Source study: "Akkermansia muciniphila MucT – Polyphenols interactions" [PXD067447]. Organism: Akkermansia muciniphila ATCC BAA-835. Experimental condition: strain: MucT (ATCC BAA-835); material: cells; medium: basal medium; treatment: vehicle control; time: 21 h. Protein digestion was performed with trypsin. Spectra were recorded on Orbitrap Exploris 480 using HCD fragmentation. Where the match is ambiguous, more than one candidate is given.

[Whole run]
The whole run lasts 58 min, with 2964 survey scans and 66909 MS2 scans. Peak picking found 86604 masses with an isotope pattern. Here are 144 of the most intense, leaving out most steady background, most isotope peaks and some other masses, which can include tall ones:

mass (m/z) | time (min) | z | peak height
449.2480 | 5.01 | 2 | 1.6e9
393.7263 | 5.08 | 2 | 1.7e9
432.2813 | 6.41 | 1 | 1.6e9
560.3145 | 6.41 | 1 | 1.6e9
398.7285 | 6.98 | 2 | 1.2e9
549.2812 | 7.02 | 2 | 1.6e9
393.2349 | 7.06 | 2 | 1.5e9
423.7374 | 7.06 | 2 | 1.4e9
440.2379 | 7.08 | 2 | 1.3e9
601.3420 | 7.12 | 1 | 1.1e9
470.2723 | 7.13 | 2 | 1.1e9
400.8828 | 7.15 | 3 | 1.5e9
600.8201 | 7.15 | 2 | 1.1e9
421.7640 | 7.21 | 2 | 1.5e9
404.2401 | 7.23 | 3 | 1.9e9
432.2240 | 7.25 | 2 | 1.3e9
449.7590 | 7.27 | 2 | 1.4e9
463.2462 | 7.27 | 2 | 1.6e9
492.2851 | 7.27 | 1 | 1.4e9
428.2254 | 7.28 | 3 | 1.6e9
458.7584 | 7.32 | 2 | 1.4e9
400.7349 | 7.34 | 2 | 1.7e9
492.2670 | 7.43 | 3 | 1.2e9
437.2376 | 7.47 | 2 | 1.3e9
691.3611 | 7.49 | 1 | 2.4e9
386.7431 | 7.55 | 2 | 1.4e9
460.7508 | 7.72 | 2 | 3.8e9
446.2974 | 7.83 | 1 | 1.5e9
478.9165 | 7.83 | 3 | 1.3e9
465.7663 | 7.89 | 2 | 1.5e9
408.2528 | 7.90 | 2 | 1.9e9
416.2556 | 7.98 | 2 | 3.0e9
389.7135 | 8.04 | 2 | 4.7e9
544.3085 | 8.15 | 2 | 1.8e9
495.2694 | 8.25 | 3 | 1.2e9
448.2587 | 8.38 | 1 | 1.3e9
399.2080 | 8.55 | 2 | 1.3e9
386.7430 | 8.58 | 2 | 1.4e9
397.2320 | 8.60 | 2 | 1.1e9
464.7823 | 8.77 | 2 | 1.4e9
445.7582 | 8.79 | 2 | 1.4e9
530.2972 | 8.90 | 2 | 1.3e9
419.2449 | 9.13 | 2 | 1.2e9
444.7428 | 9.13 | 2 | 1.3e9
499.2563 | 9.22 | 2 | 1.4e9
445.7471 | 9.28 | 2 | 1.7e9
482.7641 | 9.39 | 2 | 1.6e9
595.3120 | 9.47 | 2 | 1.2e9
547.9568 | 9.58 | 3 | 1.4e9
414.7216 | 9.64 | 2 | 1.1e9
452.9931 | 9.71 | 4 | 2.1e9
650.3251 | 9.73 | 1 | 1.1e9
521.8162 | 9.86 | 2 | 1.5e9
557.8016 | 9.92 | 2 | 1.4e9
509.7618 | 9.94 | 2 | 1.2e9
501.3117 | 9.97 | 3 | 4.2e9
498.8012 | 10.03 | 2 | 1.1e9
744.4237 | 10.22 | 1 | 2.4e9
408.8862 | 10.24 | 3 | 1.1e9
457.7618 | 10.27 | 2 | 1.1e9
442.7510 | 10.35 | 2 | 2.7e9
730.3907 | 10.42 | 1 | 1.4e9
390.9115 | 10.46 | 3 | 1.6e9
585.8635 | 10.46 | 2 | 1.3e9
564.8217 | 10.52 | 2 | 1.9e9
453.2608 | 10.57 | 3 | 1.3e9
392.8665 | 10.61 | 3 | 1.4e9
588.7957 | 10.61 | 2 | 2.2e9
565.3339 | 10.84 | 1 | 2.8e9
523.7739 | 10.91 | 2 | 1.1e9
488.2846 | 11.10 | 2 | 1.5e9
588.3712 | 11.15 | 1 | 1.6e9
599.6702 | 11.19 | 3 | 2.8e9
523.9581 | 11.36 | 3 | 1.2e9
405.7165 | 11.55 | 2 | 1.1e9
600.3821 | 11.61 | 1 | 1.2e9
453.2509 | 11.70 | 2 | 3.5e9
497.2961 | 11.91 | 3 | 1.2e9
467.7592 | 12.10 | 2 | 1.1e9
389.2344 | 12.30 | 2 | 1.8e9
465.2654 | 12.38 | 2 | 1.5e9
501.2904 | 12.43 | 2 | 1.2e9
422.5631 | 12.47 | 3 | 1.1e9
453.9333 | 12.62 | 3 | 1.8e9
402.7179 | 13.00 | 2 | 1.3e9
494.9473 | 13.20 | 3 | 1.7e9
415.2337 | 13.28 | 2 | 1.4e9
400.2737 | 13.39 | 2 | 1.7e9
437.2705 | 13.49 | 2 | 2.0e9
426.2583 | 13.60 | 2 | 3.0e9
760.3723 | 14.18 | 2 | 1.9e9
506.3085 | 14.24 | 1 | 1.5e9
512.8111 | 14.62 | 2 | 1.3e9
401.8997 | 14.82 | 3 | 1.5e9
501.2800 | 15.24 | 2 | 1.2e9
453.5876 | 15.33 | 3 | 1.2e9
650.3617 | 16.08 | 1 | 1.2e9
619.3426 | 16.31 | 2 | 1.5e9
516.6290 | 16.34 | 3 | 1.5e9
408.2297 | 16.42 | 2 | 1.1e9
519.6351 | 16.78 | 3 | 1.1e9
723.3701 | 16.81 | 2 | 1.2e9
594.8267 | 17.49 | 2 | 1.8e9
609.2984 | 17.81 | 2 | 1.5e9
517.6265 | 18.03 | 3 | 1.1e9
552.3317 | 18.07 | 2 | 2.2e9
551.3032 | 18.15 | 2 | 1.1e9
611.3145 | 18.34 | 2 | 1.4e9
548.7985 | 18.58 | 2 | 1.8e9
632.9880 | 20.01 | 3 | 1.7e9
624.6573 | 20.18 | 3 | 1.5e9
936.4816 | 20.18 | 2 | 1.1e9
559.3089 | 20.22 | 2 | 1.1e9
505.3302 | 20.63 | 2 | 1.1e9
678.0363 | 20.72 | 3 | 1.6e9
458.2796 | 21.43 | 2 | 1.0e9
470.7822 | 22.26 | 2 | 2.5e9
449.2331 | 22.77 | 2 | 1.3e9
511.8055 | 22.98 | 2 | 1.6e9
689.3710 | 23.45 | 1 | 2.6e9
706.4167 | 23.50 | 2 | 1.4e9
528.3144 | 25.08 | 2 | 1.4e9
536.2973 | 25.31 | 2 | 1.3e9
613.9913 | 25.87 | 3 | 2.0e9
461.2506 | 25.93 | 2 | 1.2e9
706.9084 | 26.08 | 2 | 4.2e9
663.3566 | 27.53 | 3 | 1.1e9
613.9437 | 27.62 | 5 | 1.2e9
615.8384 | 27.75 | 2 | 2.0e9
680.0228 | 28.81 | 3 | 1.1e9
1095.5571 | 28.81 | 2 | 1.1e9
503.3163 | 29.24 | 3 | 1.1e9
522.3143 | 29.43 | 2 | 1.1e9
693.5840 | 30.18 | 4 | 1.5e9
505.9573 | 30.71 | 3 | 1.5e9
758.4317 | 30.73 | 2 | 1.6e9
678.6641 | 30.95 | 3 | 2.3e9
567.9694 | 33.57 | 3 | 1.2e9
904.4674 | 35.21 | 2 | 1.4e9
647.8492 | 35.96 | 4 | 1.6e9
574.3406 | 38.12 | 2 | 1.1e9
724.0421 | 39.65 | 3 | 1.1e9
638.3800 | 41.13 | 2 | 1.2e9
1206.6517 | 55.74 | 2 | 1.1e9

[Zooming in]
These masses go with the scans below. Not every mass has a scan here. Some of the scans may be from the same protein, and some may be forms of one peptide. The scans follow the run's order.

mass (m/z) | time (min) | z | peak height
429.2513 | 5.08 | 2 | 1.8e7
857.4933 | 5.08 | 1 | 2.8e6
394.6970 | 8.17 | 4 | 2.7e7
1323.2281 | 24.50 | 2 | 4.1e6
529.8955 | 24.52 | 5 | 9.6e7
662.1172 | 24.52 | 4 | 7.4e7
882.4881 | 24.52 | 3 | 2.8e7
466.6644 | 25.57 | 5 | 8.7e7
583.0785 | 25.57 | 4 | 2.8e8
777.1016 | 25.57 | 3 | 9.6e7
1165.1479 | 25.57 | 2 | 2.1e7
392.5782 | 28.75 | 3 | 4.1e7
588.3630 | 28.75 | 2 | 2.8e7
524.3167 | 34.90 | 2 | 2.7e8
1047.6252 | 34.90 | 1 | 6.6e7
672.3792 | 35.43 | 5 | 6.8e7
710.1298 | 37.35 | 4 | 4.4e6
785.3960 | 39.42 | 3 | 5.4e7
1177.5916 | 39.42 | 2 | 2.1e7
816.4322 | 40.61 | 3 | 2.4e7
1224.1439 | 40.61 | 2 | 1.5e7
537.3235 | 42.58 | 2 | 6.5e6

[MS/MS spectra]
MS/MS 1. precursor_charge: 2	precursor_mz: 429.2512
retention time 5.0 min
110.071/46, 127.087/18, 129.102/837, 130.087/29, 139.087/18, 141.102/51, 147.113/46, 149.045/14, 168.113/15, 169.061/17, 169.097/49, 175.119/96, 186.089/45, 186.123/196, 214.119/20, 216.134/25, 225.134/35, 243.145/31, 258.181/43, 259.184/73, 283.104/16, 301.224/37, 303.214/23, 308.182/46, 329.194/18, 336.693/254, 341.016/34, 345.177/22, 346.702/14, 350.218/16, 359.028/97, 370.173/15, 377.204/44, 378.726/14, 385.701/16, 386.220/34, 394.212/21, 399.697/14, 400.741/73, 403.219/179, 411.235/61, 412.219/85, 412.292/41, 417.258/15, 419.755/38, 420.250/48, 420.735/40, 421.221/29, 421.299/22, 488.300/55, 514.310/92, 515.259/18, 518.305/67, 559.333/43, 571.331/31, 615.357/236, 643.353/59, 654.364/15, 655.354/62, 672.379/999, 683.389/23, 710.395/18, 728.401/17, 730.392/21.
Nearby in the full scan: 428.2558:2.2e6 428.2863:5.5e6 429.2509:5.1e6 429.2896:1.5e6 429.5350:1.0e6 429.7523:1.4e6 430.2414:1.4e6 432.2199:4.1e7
Shortlist: {"GKGPSQKR": "99%"}
Annotated peaks:
110.071/46 unassigned, 127.087/18 unassigned, 129.102/837 unassigned, 130.087/29 unassigned, 139.087/18 unassigned, 141.102/51 unassigned, 147.113/46 unassigned, 149.045/14 unassigned, 168.113/15 b2-H2O, 169.061/17 unassigned, 169.097/49 b2-NH3, 175.119/96 y1, 186.089/45 unassigned, 186.123/196 b2, 214.119/20 b5++, 216.134/25 unassigned, 225.134/35 b3-H2O, 243.145/31 b3, 258.181/43 unassigned, 259.184/73 unassigned, 283.104/16 unassigned, 301.224/37 unassigned, 303.214/23 y2, 308.182/46 y5++, 329.194/18 unassigned, 336.693/254 y6++, 341.016/34 unassigned, 345.177/22 unassigned, 346.702/14 unassigned, 350.218/16 unassigned, 359.028/97 unassigned, 370.173/15 internal GPSQ, 377.204/44 unassigned, 378.726/14 unassigned, 385.701/16 unassigned, 386.220/34 unassigned, 394.212/21 unassigned, 399.697/14 unassigned, 400.741/73 y7++, 403.219/179 unassigned, 411.235/61 unassigned, 412.219/85 unassigned, 412.292/41 unassigned, 417.258/15 unassigned, 419.755/38 unassigned, 420.250/48 p-H2O++, 420.735/40 p-NH3++, 421.221/29 unassigned, 421.299/22 unassigned, 488.300/55 unassigned, 514.310/92 unassigned, 515.259/18 unassigned, 518.305/67 y4, 559.333/43 unassigned, 571.331/31 unassigned, 615.357/236 y5, 643.353/59 unassigned, 654.364/15 y6-H2O, 655.354/62 y6-NH3, 672.379/999 y6, 683.389/23 b7, 710.395/18 unassigned, 728.401/17 unassigned, 730.392/21 unassigned.

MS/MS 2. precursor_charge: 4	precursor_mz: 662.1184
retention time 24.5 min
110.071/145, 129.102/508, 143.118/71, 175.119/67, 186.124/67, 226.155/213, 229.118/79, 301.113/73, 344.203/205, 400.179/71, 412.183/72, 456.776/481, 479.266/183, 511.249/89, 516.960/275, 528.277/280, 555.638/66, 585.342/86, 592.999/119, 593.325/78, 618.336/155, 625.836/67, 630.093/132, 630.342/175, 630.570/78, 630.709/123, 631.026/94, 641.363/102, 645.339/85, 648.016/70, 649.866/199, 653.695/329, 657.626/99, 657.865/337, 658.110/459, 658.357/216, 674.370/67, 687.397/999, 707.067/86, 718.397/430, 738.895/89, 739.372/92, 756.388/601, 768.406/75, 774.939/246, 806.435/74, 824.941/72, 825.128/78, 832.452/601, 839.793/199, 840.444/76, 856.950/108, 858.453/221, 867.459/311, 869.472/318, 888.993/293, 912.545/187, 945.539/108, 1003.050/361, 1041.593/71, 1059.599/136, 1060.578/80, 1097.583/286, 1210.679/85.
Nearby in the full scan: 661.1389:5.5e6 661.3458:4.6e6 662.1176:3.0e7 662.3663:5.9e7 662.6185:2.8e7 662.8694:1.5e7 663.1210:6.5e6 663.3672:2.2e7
Shortlist: {"KGENVIDILDLHEKEPKPVRGMK": "99%"}
Annotated peaks:
110.071/145 Imm-H, 129.102/508 y1-H2O, 143.118/71 unassigned, 175.119/67 unassigned, 186.124/67 b2, 226.155/213 internal PK, 229.118/79 internal ID, 301.113/73 internal GEN, 344.203/205 y6++, 400.179/71 unassigned, 412.183/72 b4-NH3, 456.776/481 y8++, 479.266/183 y12+++, 511.249/89 b5-NH3, 516.960/275 y13+++, 528.277/280 b5, 555.638/66 unassigned, 585.342/86 y10++, 592.999/119 y15+++, 593.325/78 unassigned, 618.336/155 unassigned, 625.836/67 unassigned, 630.093/132 y22++++, 630.342/175 y22++++ isotope, 630.570/78 unassigned, 630.709/123 unassigned, 631.026/94 unassigned, 641.363/102 b6, 645.339/85 unassigned, 648.016/70 unassigned, 649.866/199 y11++, 653.695/329 b17+++, 657.626/99 unassigned, 657.865/337 p-NH3++++, 658.110/459 unassigned, 658.357/216 unassigned, 674.370/67 b12++, 687.397/999 y6, 707.067/86 unassigned, 718.397/430 y12++, 738.895/89 b13++, 739.372/92 b7-NH3, 756.388/601 b7, 768.406/75 unassigned, 774.939/246 y13++, 806.435/74 unassigned, 824.941/72 unassigned, 825.128/78 unassigned, 832.452/601 y14++, 839.793/199 y22+++, 840.444/76 unassigned, 856.950/108 unassigned, 858.453/221 b15-H2O++, 867.459/311 b15++, 869.472/318 b8, 888.993/293 y15++, 912.545/187 y8, 945.539/108 y16++, 1003.050/361 y17++, 1041.593/71 y9, 1059.599/136 y18++, 1060.578/80 unassigned, 1097.583/286 b10, 1210.679/85 b11.

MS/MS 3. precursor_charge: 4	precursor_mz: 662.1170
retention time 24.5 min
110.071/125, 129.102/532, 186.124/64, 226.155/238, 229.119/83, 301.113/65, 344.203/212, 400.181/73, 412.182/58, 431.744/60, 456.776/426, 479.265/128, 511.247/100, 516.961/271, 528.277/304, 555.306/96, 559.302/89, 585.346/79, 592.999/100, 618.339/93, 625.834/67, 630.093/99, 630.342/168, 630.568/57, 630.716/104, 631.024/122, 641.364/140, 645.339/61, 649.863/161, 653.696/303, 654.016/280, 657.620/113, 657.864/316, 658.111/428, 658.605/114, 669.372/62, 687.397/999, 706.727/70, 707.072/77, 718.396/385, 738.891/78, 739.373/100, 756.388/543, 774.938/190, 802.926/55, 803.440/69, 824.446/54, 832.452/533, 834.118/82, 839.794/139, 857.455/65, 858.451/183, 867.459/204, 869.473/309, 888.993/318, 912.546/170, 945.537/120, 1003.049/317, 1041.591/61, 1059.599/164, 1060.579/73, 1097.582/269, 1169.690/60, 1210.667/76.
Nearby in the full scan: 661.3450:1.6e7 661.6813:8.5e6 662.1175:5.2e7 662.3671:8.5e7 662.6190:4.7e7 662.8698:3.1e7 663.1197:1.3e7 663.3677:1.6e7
The same precursor as scan 2 and at about the same time. Shared peaks include scan 2's y14++, y15++, y15+++, y16++, y17++, y18++, y22+++ and y22++++.
Shortlist: {"KGENVIDILDLHEKEPKPVRGMK": "99%"}
Annotated peaks:
110.071/125 Imm-H, 129.102/532 y1-H2O, 186.124/64 b2, 226.155/238 internal PK, 229.119/83 internal ID, 301.113/65 internal GEN, 344.203/212 y6++, 400.181/73 internal GENV, 412.182/58 b4-NH3, 431.744/60 unassigned, 456.776/426 y8++, 479.265/128 y12+++, 511.247/100 b5-NH3, 516.961/271 y13+++, 528.277/304 b5, 555.306/96 y14+++, 559.302/89 unassigned, 585.346/79 y10++, 592.999/100 y15+++, 618.339/93 unassigned, 625.834/67 unassigned, 630.093/99 y22++++, 630.342/168 y22++++ isotope, 630.568/57 unassigned, 630.716/104 unassigned, 631.024/122 unassigned, 641.364/140 b6, 645.339/61 unassigned, 649.863/161 y11++, 653.696/303 b17+++, 654.016/280 unassigned, 657.620/113 p-H2O++++, 657.864/316 p-NH3++++, 658.111/428 p-NH3++++ isotope, 658.605/114 unassigned, 669.372/62 unassigned, 687.397/999 y6, 706.727/70 y18+++, 707.072/77 unassigned, 718.396/385 y12++, 738.891/78 b13++, 739.373/100 unassigned, 756.388/543 b7, 774.938/190 y13++, 802.926/55 unassigned, 803.440/69 unassigned, 824.446/54 unassigned, 832.452/533 y14++, 834.118/82 unassigned, 839.794/139 y22+++, 857.455/65 unassigned, 858.451/183 b15-H2O++, 867.459/204 b15++, 869.473/309 b8, 888.993/318 y15++, 912.546/170 y8, 945.537/120 y16++, 1003.049/317 y17++, 1041.591/61 y9, 1059.599/164 y18++, 1060.579/73 unassigned, 1097.582/269 b10, 1169.690/60 y10, 1210.667/76 b11.

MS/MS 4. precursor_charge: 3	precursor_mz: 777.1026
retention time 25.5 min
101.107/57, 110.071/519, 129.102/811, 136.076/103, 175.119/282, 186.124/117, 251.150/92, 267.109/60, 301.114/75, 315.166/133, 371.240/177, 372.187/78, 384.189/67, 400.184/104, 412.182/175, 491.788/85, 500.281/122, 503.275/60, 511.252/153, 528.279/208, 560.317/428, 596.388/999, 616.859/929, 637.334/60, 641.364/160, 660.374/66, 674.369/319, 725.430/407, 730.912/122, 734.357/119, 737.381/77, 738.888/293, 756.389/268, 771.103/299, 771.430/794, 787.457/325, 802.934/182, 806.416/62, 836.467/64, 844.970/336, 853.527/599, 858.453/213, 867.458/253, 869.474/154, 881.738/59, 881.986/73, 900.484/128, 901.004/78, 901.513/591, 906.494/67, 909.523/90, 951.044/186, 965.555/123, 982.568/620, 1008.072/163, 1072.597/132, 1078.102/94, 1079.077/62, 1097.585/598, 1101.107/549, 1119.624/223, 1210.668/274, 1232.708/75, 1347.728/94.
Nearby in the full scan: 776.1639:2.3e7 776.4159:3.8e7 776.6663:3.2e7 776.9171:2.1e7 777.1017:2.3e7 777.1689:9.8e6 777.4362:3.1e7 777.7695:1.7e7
Against scan 3, this peptide measures about 316.15 Da lighter. The peaks in common include that scan's b5, b6, b7, b8, b10, b11, b13++ and b15++. Moved by the same mass, divided by the ion's charge: that scan's y6 to 371.240 (y3 here), y8 to 596.388 (y5 here), y9 to 725.430 (y6 here), y10 to 853.527 (y7 here), y12++ to 560.317 (y9++ here).
Shortlist: {"KGENVIDILDLHEKEPKPVR": "99%"}
Annotated peaks:
101.107/57 a1, 110.071/519 Imm-H, 129.102/811 unassigned, 136.076/103 unassigned, 175.119/282 y1, 186.124/117 b2, 251.150/92 internal LH, 267.109/60 internal HE, 301.114/75 internal GEN, 315.166/133 b3, 371.240/177 y3, 372.187/78 unassigned, 384.189/67 unassigned, 400.184/104 internal GENV, 412.182/175 b4-NH3, 491.788/85 b9++, 500.281/122 a5, 503.275/60 unassigned, 511.252/153 b5-NH3, 528.279/208 b5, 560.317/428 y9++, 596.388/999 y5, 616.859/929 y10++, 637.334/60 unassigned, 641.364/160 b6, 660.374/66 unassigned, 674.369/319 b12++, 725.430/407 y6, 730.912/122 y12++, 734.357/119 unassigned, 737.381/77 unassigned, 738.888/293 b13++, 756.389/268 b7, 771.103/299 p-H2O+++, 771.430/794 p-NH3+++, 787.457/325 y13++, 802.934/182 b14++, 806.416/62 unassigned, 836.467/64 unassigned, 844.970/336 y14++, 853.527/599 y7, 858.453/213 b15-H2O++, 867.458/253 b15++, 869.474/154 b8, 881.738/59 unassigned, 881.986/73 unassigned, 900.484/128 unassigned, 901.004/78 unassigned, 901.513/591 y15++, 906.494/67 unassigned, 909.523/90 unassigned, 951.044/186 y16++, 965.555/123 unassigned, 982.568/620 unassigned, 1008.072/163 y17++, 1072.597/132 y18++, 1078.102/94 b19++, 1079.077/62 unassigned, 1097.585/598 b10, 1101.107/549 y19++, 1119.624/223 y9, 1210.668/274 b11, 1232.708/75 y10, 1347.728/94 b12.

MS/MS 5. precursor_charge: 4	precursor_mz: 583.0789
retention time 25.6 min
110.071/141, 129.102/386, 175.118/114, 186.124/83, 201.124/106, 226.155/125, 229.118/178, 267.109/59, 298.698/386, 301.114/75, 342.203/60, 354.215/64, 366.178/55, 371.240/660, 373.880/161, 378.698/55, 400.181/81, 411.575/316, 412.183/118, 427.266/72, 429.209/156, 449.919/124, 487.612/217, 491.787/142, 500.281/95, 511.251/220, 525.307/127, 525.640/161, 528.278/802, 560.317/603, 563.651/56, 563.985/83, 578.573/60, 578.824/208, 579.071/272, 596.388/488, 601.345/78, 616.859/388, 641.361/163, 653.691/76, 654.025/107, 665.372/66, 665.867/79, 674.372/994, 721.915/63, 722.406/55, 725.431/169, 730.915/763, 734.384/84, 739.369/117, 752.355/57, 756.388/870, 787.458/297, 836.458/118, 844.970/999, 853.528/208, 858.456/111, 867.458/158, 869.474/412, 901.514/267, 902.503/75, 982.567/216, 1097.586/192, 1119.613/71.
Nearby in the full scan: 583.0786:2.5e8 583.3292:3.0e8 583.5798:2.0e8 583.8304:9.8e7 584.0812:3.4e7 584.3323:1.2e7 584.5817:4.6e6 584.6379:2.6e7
The same neutral mass as scan 4, at another charge and at about the same time. Shared peaks include scan 4's y6, y7, y9++, y10++, y12++, y13++, y14++ and y15++.
Shortlist: {"KGENVIDILDLHEKEPKPVR": "99%"}
Annotated peaks:
110.071/141 Imm-H, 129.102/386 unassigned, 175.118/114 y1, 186.124/83 b2, 201.124/106 internal ID-CO, 226.155/125 internal PK, 229.118/178 internal ID, 267.109/59 internal HE, 298.698/386 y5++, 301.114/75 internal GEN, 342.203/60 internal IDI, 354.215/64 y3-NH3, 366.178/55 internal DLH, 371.240/660 y3, 373.880/161 y9+++, 378.698/55 b7++, 400.181/81 internal GENV, 411.575/316 y10+++, 412.183/118 b4-NH3, 427.266/72 y7++, 429.209/156 b4, 449.919/124 b12+++, 487.612/217 y12+++, 491.787/142 b9++, 500.281/95 a5, 511.251/220 b5-NH3, 525.307/127 y13+++, 525.640/161 y13+++ isotope, 528.278/802 b5, 560.317/603 y9++, 563.651/56 y14+++, 563.985/83 y14+++ isotope, 578.573/60 p-H2O++++, 578.824/208 p-NH3++++, 579.071/272 p-NH3++++ isotope, 596.388/488 y5, 601.345/78 y15+++, 616.859/388 y10++, 641.361/163 b6, 653.691/76 b17+++, 654.025/107 b17+++ isotope, 665.372/66 unassigned, 665.867/79 unassigned, 674.372/994 b12++, 721.915/63 y12-H2O++, 722.406/55 y12-NH3++, 725.431/169 y6, 730.915/763 y12++, 734.384/84 unassigned, 739.369/117 b7-NH3, 752.355/57 unassigned, 756.388/870 b7, 787.458/297 y13++, 836.458/118 y14-NH3++, 844.970/999 y14++, 853.528/208 y7, 858.456/111 b15-H2O++, 867.458/158 b15++, 869.474/412 b8, 901.514/267 y15++, 902.503/75 unassigned, 982.567/216 unassigned, 1097.586/192 b10, 1119.613/71 unassigned.

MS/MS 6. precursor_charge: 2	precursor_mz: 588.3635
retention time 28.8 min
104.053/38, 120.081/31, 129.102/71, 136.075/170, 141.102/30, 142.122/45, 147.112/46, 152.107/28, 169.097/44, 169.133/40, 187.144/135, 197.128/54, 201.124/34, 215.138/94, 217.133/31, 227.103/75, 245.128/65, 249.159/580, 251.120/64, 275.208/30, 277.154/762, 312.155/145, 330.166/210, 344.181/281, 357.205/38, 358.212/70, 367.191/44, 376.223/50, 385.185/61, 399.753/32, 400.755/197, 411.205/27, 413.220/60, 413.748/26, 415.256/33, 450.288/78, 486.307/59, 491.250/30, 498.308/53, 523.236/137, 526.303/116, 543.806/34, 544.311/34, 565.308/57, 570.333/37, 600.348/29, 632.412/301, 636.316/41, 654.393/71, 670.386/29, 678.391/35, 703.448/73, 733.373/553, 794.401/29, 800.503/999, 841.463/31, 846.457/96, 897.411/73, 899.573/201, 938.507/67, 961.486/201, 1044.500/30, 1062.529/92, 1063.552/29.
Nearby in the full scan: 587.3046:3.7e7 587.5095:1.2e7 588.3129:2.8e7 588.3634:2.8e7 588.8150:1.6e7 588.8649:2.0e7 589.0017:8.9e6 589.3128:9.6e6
Shortlist: {"LYVPAPFLKK": "99%"}
Annotated peaks:
104.053/38 unassigned, 120.081/31 Imm-F, 129.102/71 y1-H2O, 136.075/170 Imm-Y, 141.102/30 internal PA-CO, 142.122/45 unassigned, 147.112/46 y1, 152.107/28 unassigned, 169.097/44 internal PA, 169.133/40 internal VP-CO, 187.144/135 unassigned, 197.128/54 internal VP, 201.124/34 unassigned, 215.138/94 unassigned, 217.133/31 internal PF-CO, 227.103/75 unassigned, 245.128/65 internal PF, 249.159/580 a2, 251.120/64 unassigned, 275.208/30 y2, 277.154/762 b2, 312.155/145 unassigned, 330.166/210 unassigned, 344.181/281 unassigned, 357.205/38 unassigned, 358.212/70 b3-H2O, 367.191/44 unassigned, 376.223/50 b3, 385.185/61 unassigned, 399.753/32 unassigned, 400.755/197 y7++, 411.205/27 unassigned, 413.220/60 internal PAPF, 413.748/26 unassigned, 415.256/33 unassigned, 450.288/78 y8++, 486.307/59 internal PFLK, 491.250/30 unassigned, 498.308/53 unassigned, 523.236/137 unassigned, 526.303/116 b5-H2O, 543.806/34 unassigned, 544.311/34 b5, 565.308/57 unassigned, 570.333/37 unassigned, 600.348/29 unassigned, 632.412/301 y5, 636.316/41 unassigned, 654.393/71 internal PAPFLK, 670.386/29 unassigned, 678.391/35 unassigned, 703.448/73 y6, 733.373/553 unassigned, 794.401/29 unassigned, 800.503/999 y7, 841.463/31 unassigned, 846.457/96 unassigned, 897.411/73 unassigned, 899.573/201 y8, 938.507/67 unassigned, 961.486/201 unassigned, 1044.500/30 unassigned, 1062.529/92 unassigned, 1063.552/29 unassigned.

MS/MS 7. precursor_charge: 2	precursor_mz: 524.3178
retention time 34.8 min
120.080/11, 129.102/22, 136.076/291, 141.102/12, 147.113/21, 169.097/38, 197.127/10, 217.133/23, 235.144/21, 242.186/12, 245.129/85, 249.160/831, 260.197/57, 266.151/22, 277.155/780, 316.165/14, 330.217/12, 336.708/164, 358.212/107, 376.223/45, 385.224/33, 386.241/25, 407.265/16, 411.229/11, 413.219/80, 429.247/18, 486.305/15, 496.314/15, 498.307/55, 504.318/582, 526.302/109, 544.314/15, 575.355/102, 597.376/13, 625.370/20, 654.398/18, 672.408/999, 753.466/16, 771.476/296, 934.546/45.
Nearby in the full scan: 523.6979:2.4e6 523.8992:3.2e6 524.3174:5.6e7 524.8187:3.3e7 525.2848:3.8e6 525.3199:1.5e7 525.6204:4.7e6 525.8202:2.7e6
Relative to scan 6, the neutral mass is about 128.09 Da lighter. Shared peaks include that scan's b2, b3, b5 and y1. Shifted by that mass, divided by the ion's charge: scan 6's y5 to 504.318 (y4 here), y6 to 575.355 (y5 here), y7 to 672.408 (y6 here), y7++ to 336.708 (y6++ here), y8 to 771.476 (y7 here).
Shortlist: {"LYVPAPFLK": "99%"}
Annotated peaks:
120.080/11 Imm-F, 129.102/22 y1-H2O, 136.076/291 Imm-Y, 141.102/12 internal PA-CO, 147.113/21 y1, 169.097/38 internal PA, 197.127/10 internal VP, 217.133/23 internal PF-CO, 235.144/21 unassigned, 242.186/12 y2-H2O, 245.129/85 internal PF, 249.160/831 a2, 260.197/57 y2, 266.151/22 internal PAP, 277.155/780 b2, 316.165/14 internal APF, 330.217/12 unassigned, 336.708/164 y6++, 358.212/107 b3-H2O, 376.223/45 b3, 385.224/33 unassigned, 386.241/25 y7++, 407.265/16 y3, 411.229/11 unassigned, 413.219/80 internal PAPF, 429.247/18 internal APFL, 486.305/15 y4-H2O, 496.314/15 unassigned, 498.307/55 unassigned, 504.318/582 y4, 526.302/109 b5-H2O, 544.314/15 b5, 575.355/102 y5, 597.376/13 unassigned, 625.370/20 unassigned, 654.398/18 unassigned, 672.408/999 y6, 753.466/16 unassigned, 771.476/296 y7, 934.546/45 y8.

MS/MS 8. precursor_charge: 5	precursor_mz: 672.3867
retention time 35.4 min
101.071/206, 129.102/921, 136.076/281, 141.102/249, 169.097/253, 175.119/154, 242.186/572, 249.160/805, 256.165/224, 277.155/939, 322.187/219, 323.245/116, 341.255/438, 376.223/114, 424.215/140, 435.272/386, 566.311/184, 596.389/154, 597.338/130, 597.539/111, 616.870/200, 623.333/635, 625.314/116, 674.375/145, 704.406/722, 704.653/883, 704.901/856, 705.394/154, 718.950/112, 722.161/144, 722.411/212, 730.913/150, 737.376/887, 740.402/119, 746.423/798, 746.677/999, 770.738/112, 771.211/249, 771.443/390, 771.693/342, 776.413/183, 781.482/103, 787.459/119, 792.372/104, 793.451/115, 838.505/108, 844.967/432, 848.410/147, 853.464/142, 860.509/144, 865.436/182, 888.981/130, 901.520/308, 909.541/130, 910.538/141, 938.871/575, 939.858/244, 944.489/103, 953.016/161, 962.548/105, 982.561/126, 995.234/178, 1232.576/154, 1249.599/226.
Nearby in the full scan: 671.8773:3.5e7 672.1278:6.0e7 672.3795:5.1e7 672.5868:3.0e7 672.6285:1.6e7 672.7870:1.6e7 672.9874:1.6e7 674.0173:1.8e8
Against scan 5, the neutral mass is about 1028.61 Da heavier. Recurring here: that scan's y1, y5, y12++, y13++ and y14++.
Shortlist: {"LYVPAPFLKKGENVIDILDLHEKEPKPVR": "90%"}
Annotated peaks:
101.071/206 unassigned, 129.102/921 unassigned, 136.076/281 Imm-Y, 141.102/249 unassigned, 169.097/253 unassigned, 175.119/154 y1, 242.186/572 unassigned, 249.160/805 a2, 256.165/224 unassigned, 277.155/939 b2, 322.187/219 unassigned, 323.245/116 unassigned, 341.255/438 unassigned, 376.223/114 b3, 424.215/140 unassigned, 435.272/386 unassigned, 566.311/184 unassigned, 596.389/154 y5, 597.338/130 y26^5, 597.539/111 y26^5 isotope, 616.870/200 unassigned, 623.333/635 unassigned, 625.314/116 unassigned, 674.375/145 y11++, 704.406/722 unassigned, 704.653/883 unassigned, 704.901/856 unassigned, 705.394/154 unassigned, 718.950/112 unassigned, 722.161/144 unassigned, 722.411/212 y12-NH3++, 730.913/150 y12++, 737.376/887 unassigned, 740.402/119 unassigned, 746.423/798 unassigned, 746.677/999 unassigned, 770.738/112 unassigned, 771.211/249 unassigned, 771.443/390 unassigned, 771.693/342 unassigned, 776.413/183 unassigned, 781.482/103 unassigned, 787.459/119 y13++, 792.372/104 unassigned, 793.451/115 unassigned, 838.505/108 unassigned, 844.967/432 y14++, 848.410/147 unassigned, 853.464/142 unassigned, 860.509/144 unassigned, 865.436/182 unassigned, 888.981/130 unassigned, 901.520/308 b8, 909.541/130 unassigned, 910.538/141 unassigned, 938.871/575 y24+++, 939.858/244 unassigned, 944.489/103 unassigned, 953.016/161 unassigned, 962.548/105 y25+++, 982.561/126 y8, 995.234/178 unassigned, 1232.576/154 unassigned, 1249.599/226 unassigned.
Likely also present: LKVPTLEGAATIKLPEGTQNGMIFR (4+), giving 242.186: b2, 322.187: y2, 341.255: b3, 435.272: y3, 566.311: y4, 623.333: y5, 737.376: y6, 781.482: b7, 838.505: b8, 865.436: y7, 909.541: b9, 1249.599: y11

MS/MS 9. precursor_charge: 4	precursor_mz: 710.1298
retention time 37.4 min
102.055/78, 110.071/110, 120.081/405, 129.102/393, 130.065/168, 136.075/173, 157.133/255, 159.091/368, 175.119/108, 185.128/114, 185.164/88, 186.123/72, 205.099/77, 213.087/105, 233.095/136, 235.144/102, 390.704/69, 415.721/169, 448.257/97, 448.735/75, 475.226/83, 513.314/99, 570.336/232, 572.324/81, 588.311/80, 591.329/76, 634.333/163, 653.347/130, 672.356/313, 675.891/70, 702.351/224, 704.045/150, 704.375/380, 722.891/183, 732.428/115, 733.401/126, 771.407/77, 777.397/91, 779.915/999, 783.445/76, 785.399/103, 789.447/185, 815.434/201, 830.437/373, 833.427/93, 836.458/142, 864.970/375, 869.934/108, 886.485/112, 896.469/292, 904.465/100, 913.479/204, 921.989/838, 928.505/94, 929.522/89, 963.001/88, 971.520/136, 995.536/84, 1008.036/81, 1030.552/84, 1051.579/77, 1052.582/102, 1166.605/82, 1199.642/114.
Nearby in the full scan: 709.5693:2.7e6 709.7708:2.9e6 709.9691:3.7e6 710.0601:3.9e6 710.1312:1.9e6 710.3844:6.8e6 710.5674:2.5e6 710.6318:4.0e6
Shortlist: {"YVKGYVWVNGINVGRYWNVGPQLR": "90%"}
Annotated peaks:
102.055/78 unassigned, 110.071/110 unassigned, 120.081/405 unassigned, 129.102/393 unassigned, 130.065/168 unassigned, 136.075/173 Imm-Y, 157.133/255 unassigned, 159.091/368 Imm-W, 175.119/108 y1, 185.128/114 unassigned, 185.164/88 unassigned, 186.123/72 internal KG, 205.099/77 unassigned, 213.087/105 unassigned, 233.095/136 unassigned, 235.144/102 a2, 390.704/69 unassigned, 415.721/169 unassigned, 448.257/97 b4, 448.735/75 b7++, 475.226/83 unassigned, 513.314/99 y4, 570.336/232 y5, 572.324/81 unassigned, 588.311/80 unassigned, 591.329/76 unassigned, 634.333/163 unassigned, 653.347/130 unassigned, 672.356/313 unassigned, 675.891/70 unassigned, 702.351/224 unassigned, 704.045/150 unassigned, 704.375/380 unassigned, 722.891/183 y12++, 732.428/115 unassigned, 733.401/126 unassigned, 771.407/77 y13-NH3++, 777.397/91 unassigned, 779.915/999 y13++, 783.445/76 y7, 785.399/103 unassigned, 789.447/185 unassigned, 815.434/201 unassigned, 830.437/373 unassigned, 833.427/93 unassigned, 836.458/142 y14++, 864.970/375 y15++, 869.934/108 unassigned, 886.485/112 unassigned, 896.469/292 b7, 904.465/100 unassigned, 913.479/204 y16-NH3++, 921.989/838 y16++, 928.505/94 unassigned, 929.522/89 unassigned, 963.001/88 y17-NH3++, 971.520/136 y17++, 995.536/84 b8, 1008.036/81 unassigned, 1030.552/84 unassigned, 1051.579/77 unassigned, 1052.582/102 unassigned, 1166.605/82 b10, 1199.642/114 unassigned.

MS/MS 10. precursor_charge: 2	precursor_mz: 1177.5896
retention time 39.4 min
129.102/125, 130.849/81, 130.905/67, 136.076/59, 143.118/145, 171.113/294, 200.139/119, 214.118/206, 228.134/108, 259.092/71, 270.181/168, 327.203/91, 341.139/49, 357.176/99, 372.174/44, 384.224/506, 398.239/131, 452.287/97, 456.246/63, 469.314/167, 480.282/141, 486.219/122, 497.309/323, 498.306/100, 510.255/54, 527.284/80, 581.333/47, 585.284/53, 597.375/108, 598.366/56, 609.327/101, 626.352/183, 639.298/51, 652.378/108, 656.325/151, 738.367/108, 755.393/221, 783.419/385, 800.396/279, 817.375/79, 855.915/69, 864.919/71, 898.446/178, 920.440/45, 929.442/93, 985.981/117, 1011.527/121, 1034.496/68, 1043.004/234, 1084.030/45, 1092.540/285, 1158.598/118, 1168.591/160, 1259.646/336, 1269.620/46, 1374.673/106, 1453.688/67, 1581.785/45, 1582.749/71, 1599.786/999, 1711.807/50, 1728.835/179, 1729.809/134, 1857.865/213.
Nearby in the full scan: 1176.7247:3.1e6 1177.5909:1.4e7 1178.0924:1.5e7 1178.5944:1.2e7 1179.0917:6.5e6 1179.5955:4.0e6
Shortlist: {"AVVNIEEPQDTFLDMSRYVK": "99%"}
Annotated peaks:
129.102/125 y1-H2O, 130.849/81 unassigned, 130.905/67 unassigned, 136.076/59 Imm-Y, 143.118/145 a2, 171.113/294 b2, 200.139/119 internal NI-CO, 214.118/206 internal VN, 228.134/108 internal NI, 259.092/71 internal EE, 270.181/168 b3, 327.203/91 internal VNI, 341.139/49 unassigned, 357.176/99 internal NIE, 372.174/44 internal IEE, 384.224/506 b4, 398.239/131 unassigned, 452.287/97 unassigned, 456.246/63 internal VNIE, 469.314/167 a5, 480.282/141 b5-NH3, 486.219/122 internal NIEE, 497.309/323 b5, 498.306/100 unassigned, 510.255/54 unassigned, 527.284/80 unassigned, 581.333/47 unassigned, 585.284/53 unassigned, 597.375/108 unassigned, 598.366/56 unassigned, 609.327/101 b6-NH3, 626.352/183 b6, 639.298/51 unassigned, 652.378/108 y5, 656.325/151 unassigned, 738.367/108 b7-NH3, 755.393/221 b7, 783.419/385 y6, 800.396/279 y13++, 817.375/79 unassigned, 855.915/69 y14-H2O++, 864.919/71 y14++, 898.446/178 y7, 920.440/45 y15-H2O++, 929.442/93 y15++, 985.981/117 y16++, 1011.527/121 y8, 1034.496/68 y17-NH3++, 1043.004/234 y17++, 1084.030/45 y18-NH3++, 1092.540/285 y18++, 1158.598/118 y9, 1168.591/160 p-H2O++, 1259.646/336 y10, 1269.620/46 unassigned, 1374.673/106 y11, 1453.688/67 unassigned, 1581.785/45 y13-H2O, 1582.749/71 y13-NH3, 1599.786/999 y13, 1711.807/50 y14-NH3, 1728.835/179 y14, 1729.809/134 unassigned, 1857.865/213 y15.

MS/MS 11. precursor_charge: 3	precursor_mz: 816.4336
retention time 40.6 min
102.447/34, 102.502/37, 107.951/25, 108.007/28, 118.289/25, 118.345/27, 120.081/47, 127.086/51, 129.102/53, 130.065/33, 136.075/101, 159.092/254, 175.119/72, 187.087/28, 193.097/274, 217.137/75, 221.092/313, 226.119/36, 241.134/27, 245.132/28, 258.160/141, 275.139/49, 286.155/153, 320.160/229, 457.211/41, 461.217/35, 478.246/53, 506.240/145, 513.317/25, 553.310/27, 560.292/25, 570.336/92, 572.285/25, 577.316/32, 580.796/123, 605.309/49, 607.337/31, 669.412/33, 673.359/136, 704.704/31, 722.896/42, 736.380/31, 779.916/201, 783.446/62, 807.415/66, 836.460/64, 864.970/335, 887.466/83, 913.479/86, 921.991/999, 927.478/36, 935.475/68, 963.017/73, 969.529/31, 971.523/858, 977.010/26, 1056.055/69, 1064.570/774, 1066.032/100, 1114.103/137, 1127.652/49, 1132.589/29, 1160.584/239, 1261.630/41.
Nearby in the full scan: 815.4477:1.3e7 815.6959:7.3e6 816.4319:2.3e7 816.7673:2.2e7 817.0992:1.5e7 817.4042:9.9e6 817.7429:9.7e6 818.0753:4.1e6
Compared with scan 9, the neutral mass is about 390.21 Da lighter. The peaks in common include scan 9's y5, y7, y12++, y13++, y14++, y15++, y16++ and y17++.
Shortlist: {"GYVWVNGINVGRYWNVGPQLR": "99%"}
Annotated peaks:
102.447/34 unassigned, 102.502/37 unassigned, 107.951/25 unassigned, 108.007/28 unassigned, 118.289/25 unassigned, 118.345/27 unassigned, 120.081/47 unassigned, 127.086/51 unassigned, 129.102/53 unassigned, 130.065/33 unassigned, 136.075/101 Imm-Y, 159.092/254 Imm-W, 175.119/72 y1, 187.087/28 unassigned, 193.097/274 a2, 217.137/75 unassigned, 221.092/313 b2, 226.119/36 internal PQ, 241.134/27 unassigned, 245.132/28 unassigned, 258.160/141 internal VW-CO, 275.139/49 unassigned, 286.155/153 internal VW, 320.160/229 b3, 457.211/41 unassigned, 461.217/35 unassigned, 478.246/53 a4, 506.240/145 b4, 513.317/25 y4, 553.310/27 y5-NH3, 560.292/25 unassigned, 570.336/92 y5, 572.285/25 unassigned, 577.316/32 a5, 580.796/123 unassigned, 605.309/49 b5, 607.337/31 unassigned, 669.412/33 unassigned, 673.359/136 y11++, 704.704/31 unassigned, 722.896/42 y12++, 736.380/31 unassigned, 779.916/201 y13++, 783.446/62 y7, 807.415/66 unassigned, 836.460/64 y14++, 864.970/335 y15++, 887.466/83 unassigned, 913.479/86 y16-NH3++, 921.991/999 y16++, 927.478/36 unassigned, 935.475/68 unassigned, 963.017/73 y17-NH3++, 969.529/31 y8, 971.523/858 y17++, 977.010/26 unassigned, 1056.055/69 y18-NH3++, 1064.570/774 y18++, 1066.032/100 unassigned, 1114.103/137 y19++, 1127.652/49 unassigned, 1132.589/29 y9, 1160.584/239 unassigned, 1261.630/41 unassigned.
Likely also present: MIETITEEQLTPQQAEFWVR (3+), giving 245.132: b2, 607.337: y4, 736.380: y5, 807.415: y6, 935.475: y7, 1160.584: y9, 1261.630: y10

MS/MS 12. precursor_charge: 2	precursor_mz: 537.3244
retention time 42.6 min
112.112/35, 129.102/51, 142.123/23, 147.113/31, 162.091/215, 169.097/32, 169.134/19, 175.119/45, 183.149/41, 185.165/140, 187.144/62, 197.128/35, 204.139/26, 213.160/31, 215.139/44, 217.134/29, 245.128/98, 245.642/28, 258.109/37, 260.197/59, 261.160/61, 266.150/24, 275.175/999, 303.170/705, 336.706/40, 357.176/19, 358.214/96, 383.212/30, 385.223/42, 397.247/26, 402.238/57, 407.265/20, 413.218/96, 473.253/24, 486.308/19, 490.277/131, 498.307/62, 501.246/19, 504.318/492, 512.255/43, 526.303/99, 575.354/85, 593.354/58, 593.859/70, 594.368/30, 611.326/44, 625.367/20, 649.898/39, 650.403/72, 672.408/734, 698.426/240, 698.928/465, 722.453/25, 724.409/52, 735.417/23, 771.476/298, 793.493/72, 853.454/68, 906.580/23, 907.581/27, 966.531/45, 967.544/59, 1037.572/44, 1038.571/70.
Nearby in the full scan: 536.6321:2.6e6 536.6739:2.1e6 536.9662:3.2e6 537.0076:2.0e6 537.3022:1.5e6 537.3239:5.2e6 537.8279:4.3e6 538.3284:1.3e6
Relative to scan 7, the neutral mass is about 26.01 Da heavier. The peaks in common include that scan's y1, y2, y3, y4, y5, y6, y6++ and y7. Moved by the same mass: scan 7's b2 to 303.170, b3 to 402.238.
Shortlist: {"[Delta:H(2)C(2)]-LYVPAPFLK": "85%", "none of these": "15%"}
Annotated peaks:
112.112/35 a1, 129.102/51 y1-H2O, 142.123/23 unassigned, 147.113/31 y1, 162.091/215 unassigned, 169.097/32 internal PA, 169.134/19 internal VP-CO, 175.119/45 unassigned, 183.149/41 unassigned, 185.165/140 unassigned, 187.144/62 unassigned, 197.128/35 internal VP, 204.139/26 unassigned, 213.160/31 unassigned, 215.139/44 unassigned, 217.134/29 internal PF-CO, 245.128/98 internal PF, 245.642/28 unassigned, 258.109/37 unassigned, 260.197/59 y2, 261.160/61 internal FL, 266.150/24 internal PAP, 275.175/999 a2, 303.170/705 b2, 336.706/40 y6++, 357.176/19 unassigned, 358.214/96 internal PFL, 383.212/30 unassigned, 385.223/42 unassigned, 397.247/26 unassigned, 402.238/57 b3, 407.265/20 y3, 413.218/96 internal PAPF, 473.253/24 unassigned, 486.308/19 y4-H2O, 490.277/131 unassigned, 498.307/62 unassigned, 501.246/19 unassigned, 504.318/492 y4, 512.255/43 unassigned, 526.303/99 internal PAPFL, 575.354/85 y5, 593.354/58 unassigned, 593.859/70 unassigned, 594.368/30 unassigned, 611.326/44 unassigned, 625.367/20 unassigned, 649.898/39 unassigned, 650.403/72 unassigned, 672.408/734 y6, 698.426/240 unassigned, 698.928/465 unassigned, 722.453/25 unassigned, 724.409/52 unassigned, 735.417/23 unassigned, 771.476/298 y7, 793.493/72 unassigned, 853.454/68 unassigned, 906.580/23 unassigned, 907.581/27 unassigned, 966.531/45 unassigned, 967.544/59 unassigned, 1037.572/44 unassigned, 1038.571/70 unassigned.

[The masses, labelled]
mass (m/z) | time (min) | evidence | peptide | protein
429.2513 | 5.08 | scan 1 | GKGPSQKR | Beta-galactosidase (B2UQ71)
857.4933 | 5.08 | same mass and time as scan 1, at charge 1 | GKGPSQKR | Beta-galactosidase (B2UQ71)
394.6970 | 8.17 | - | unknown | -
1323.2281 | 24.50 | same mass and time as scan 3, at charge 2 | KGENVIDILDLHEKEPKPVRGMK | Beta-galactosidase (B2UQ71)
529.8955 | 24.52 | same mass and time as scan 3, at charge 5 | KGENVIDILDLHEKEPKPVRGMK | Beta-galactosidase (B2UQ71)
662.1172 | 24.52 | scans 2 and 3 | KGENVIDILDLHEKEPKPVRGMK | Beta-galactosidase (B2UQ71)
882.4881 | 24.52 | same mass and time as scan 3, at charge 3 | KGENVIDILDLHEKEPKPVRGMK | Beta-galactosidase (B2UQ71)
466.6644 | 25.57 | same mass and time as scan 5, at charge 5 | KGENVIDILDLHEKEPKPVR | Beta-galactosidase (B2UQ71)
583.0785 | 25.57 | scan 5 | KGENVIDILDLHEKEPKPVR | Beta-galactosidase (B2UQ71)
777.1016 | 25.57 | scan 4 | KGENVIDILDLHEKEPKPVR | Beta-galactosidase (B2UQ71)
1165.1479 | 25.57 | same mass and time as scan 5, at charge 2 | KGENVIDILDLHEKEPKPVR | Beta-galactosidase (B2UQ71)
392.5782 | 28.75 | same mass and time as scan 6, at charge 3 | LYVPAPFLKK | Beta-galactosidase (B2UQ71)
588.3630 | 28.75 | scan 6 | LYVPAPFLKK | Beta-galactosidase (B2UQ71)
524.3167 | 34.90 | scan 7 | LYVPAPFLK | Beta-galactosidase (B2UQ71)
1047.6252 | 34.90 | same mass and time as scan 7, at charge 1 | LYVPAPFLK | Beta-galactosidase (B2UQ71)
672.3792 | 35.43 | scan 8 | LYVPAPFLKKGENVIDILDLHEKEPKPVR | Beta-galactosidase (B2UQ71)
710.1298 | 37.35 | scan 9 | YVKGYVWVNGINVGRYWNVGPQLR | Beta-galactosidase (B2UQ71)
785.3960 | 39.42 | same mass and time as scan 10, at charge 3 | AVVNIEEPQDTFLDMSRYVK | Beta-galactosidase (B2UQ71)
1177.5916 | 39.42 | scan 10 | AVVNIEEPQDTFLDMSRYVK | Beta-galactosidase (B2UQ71)
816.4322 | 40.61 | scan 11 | GYVWVNGINVGRYWNVGPQLR | Beta-galactosidase (B2UQ71)
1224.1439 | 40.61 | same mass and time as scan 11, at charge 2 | GYVWVNGINVGRYWNVGPQLR | Beta-galactosidase (B2UQ71)
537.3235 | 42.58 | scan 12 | [Delta:H(2)C(2)]-LYVPAPFLK | Beta-galactosidase (B2UQ71)

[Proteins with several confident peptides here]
- Scans 1, 2, 3, 4, 5, 6, 7, 8, 9, 10, 11 and 12: 9 peptides of Beta-galactosidase (Amuc_0771, B2UQ71). These scans cover residues 539-546 and 553-625 of its 643 residues.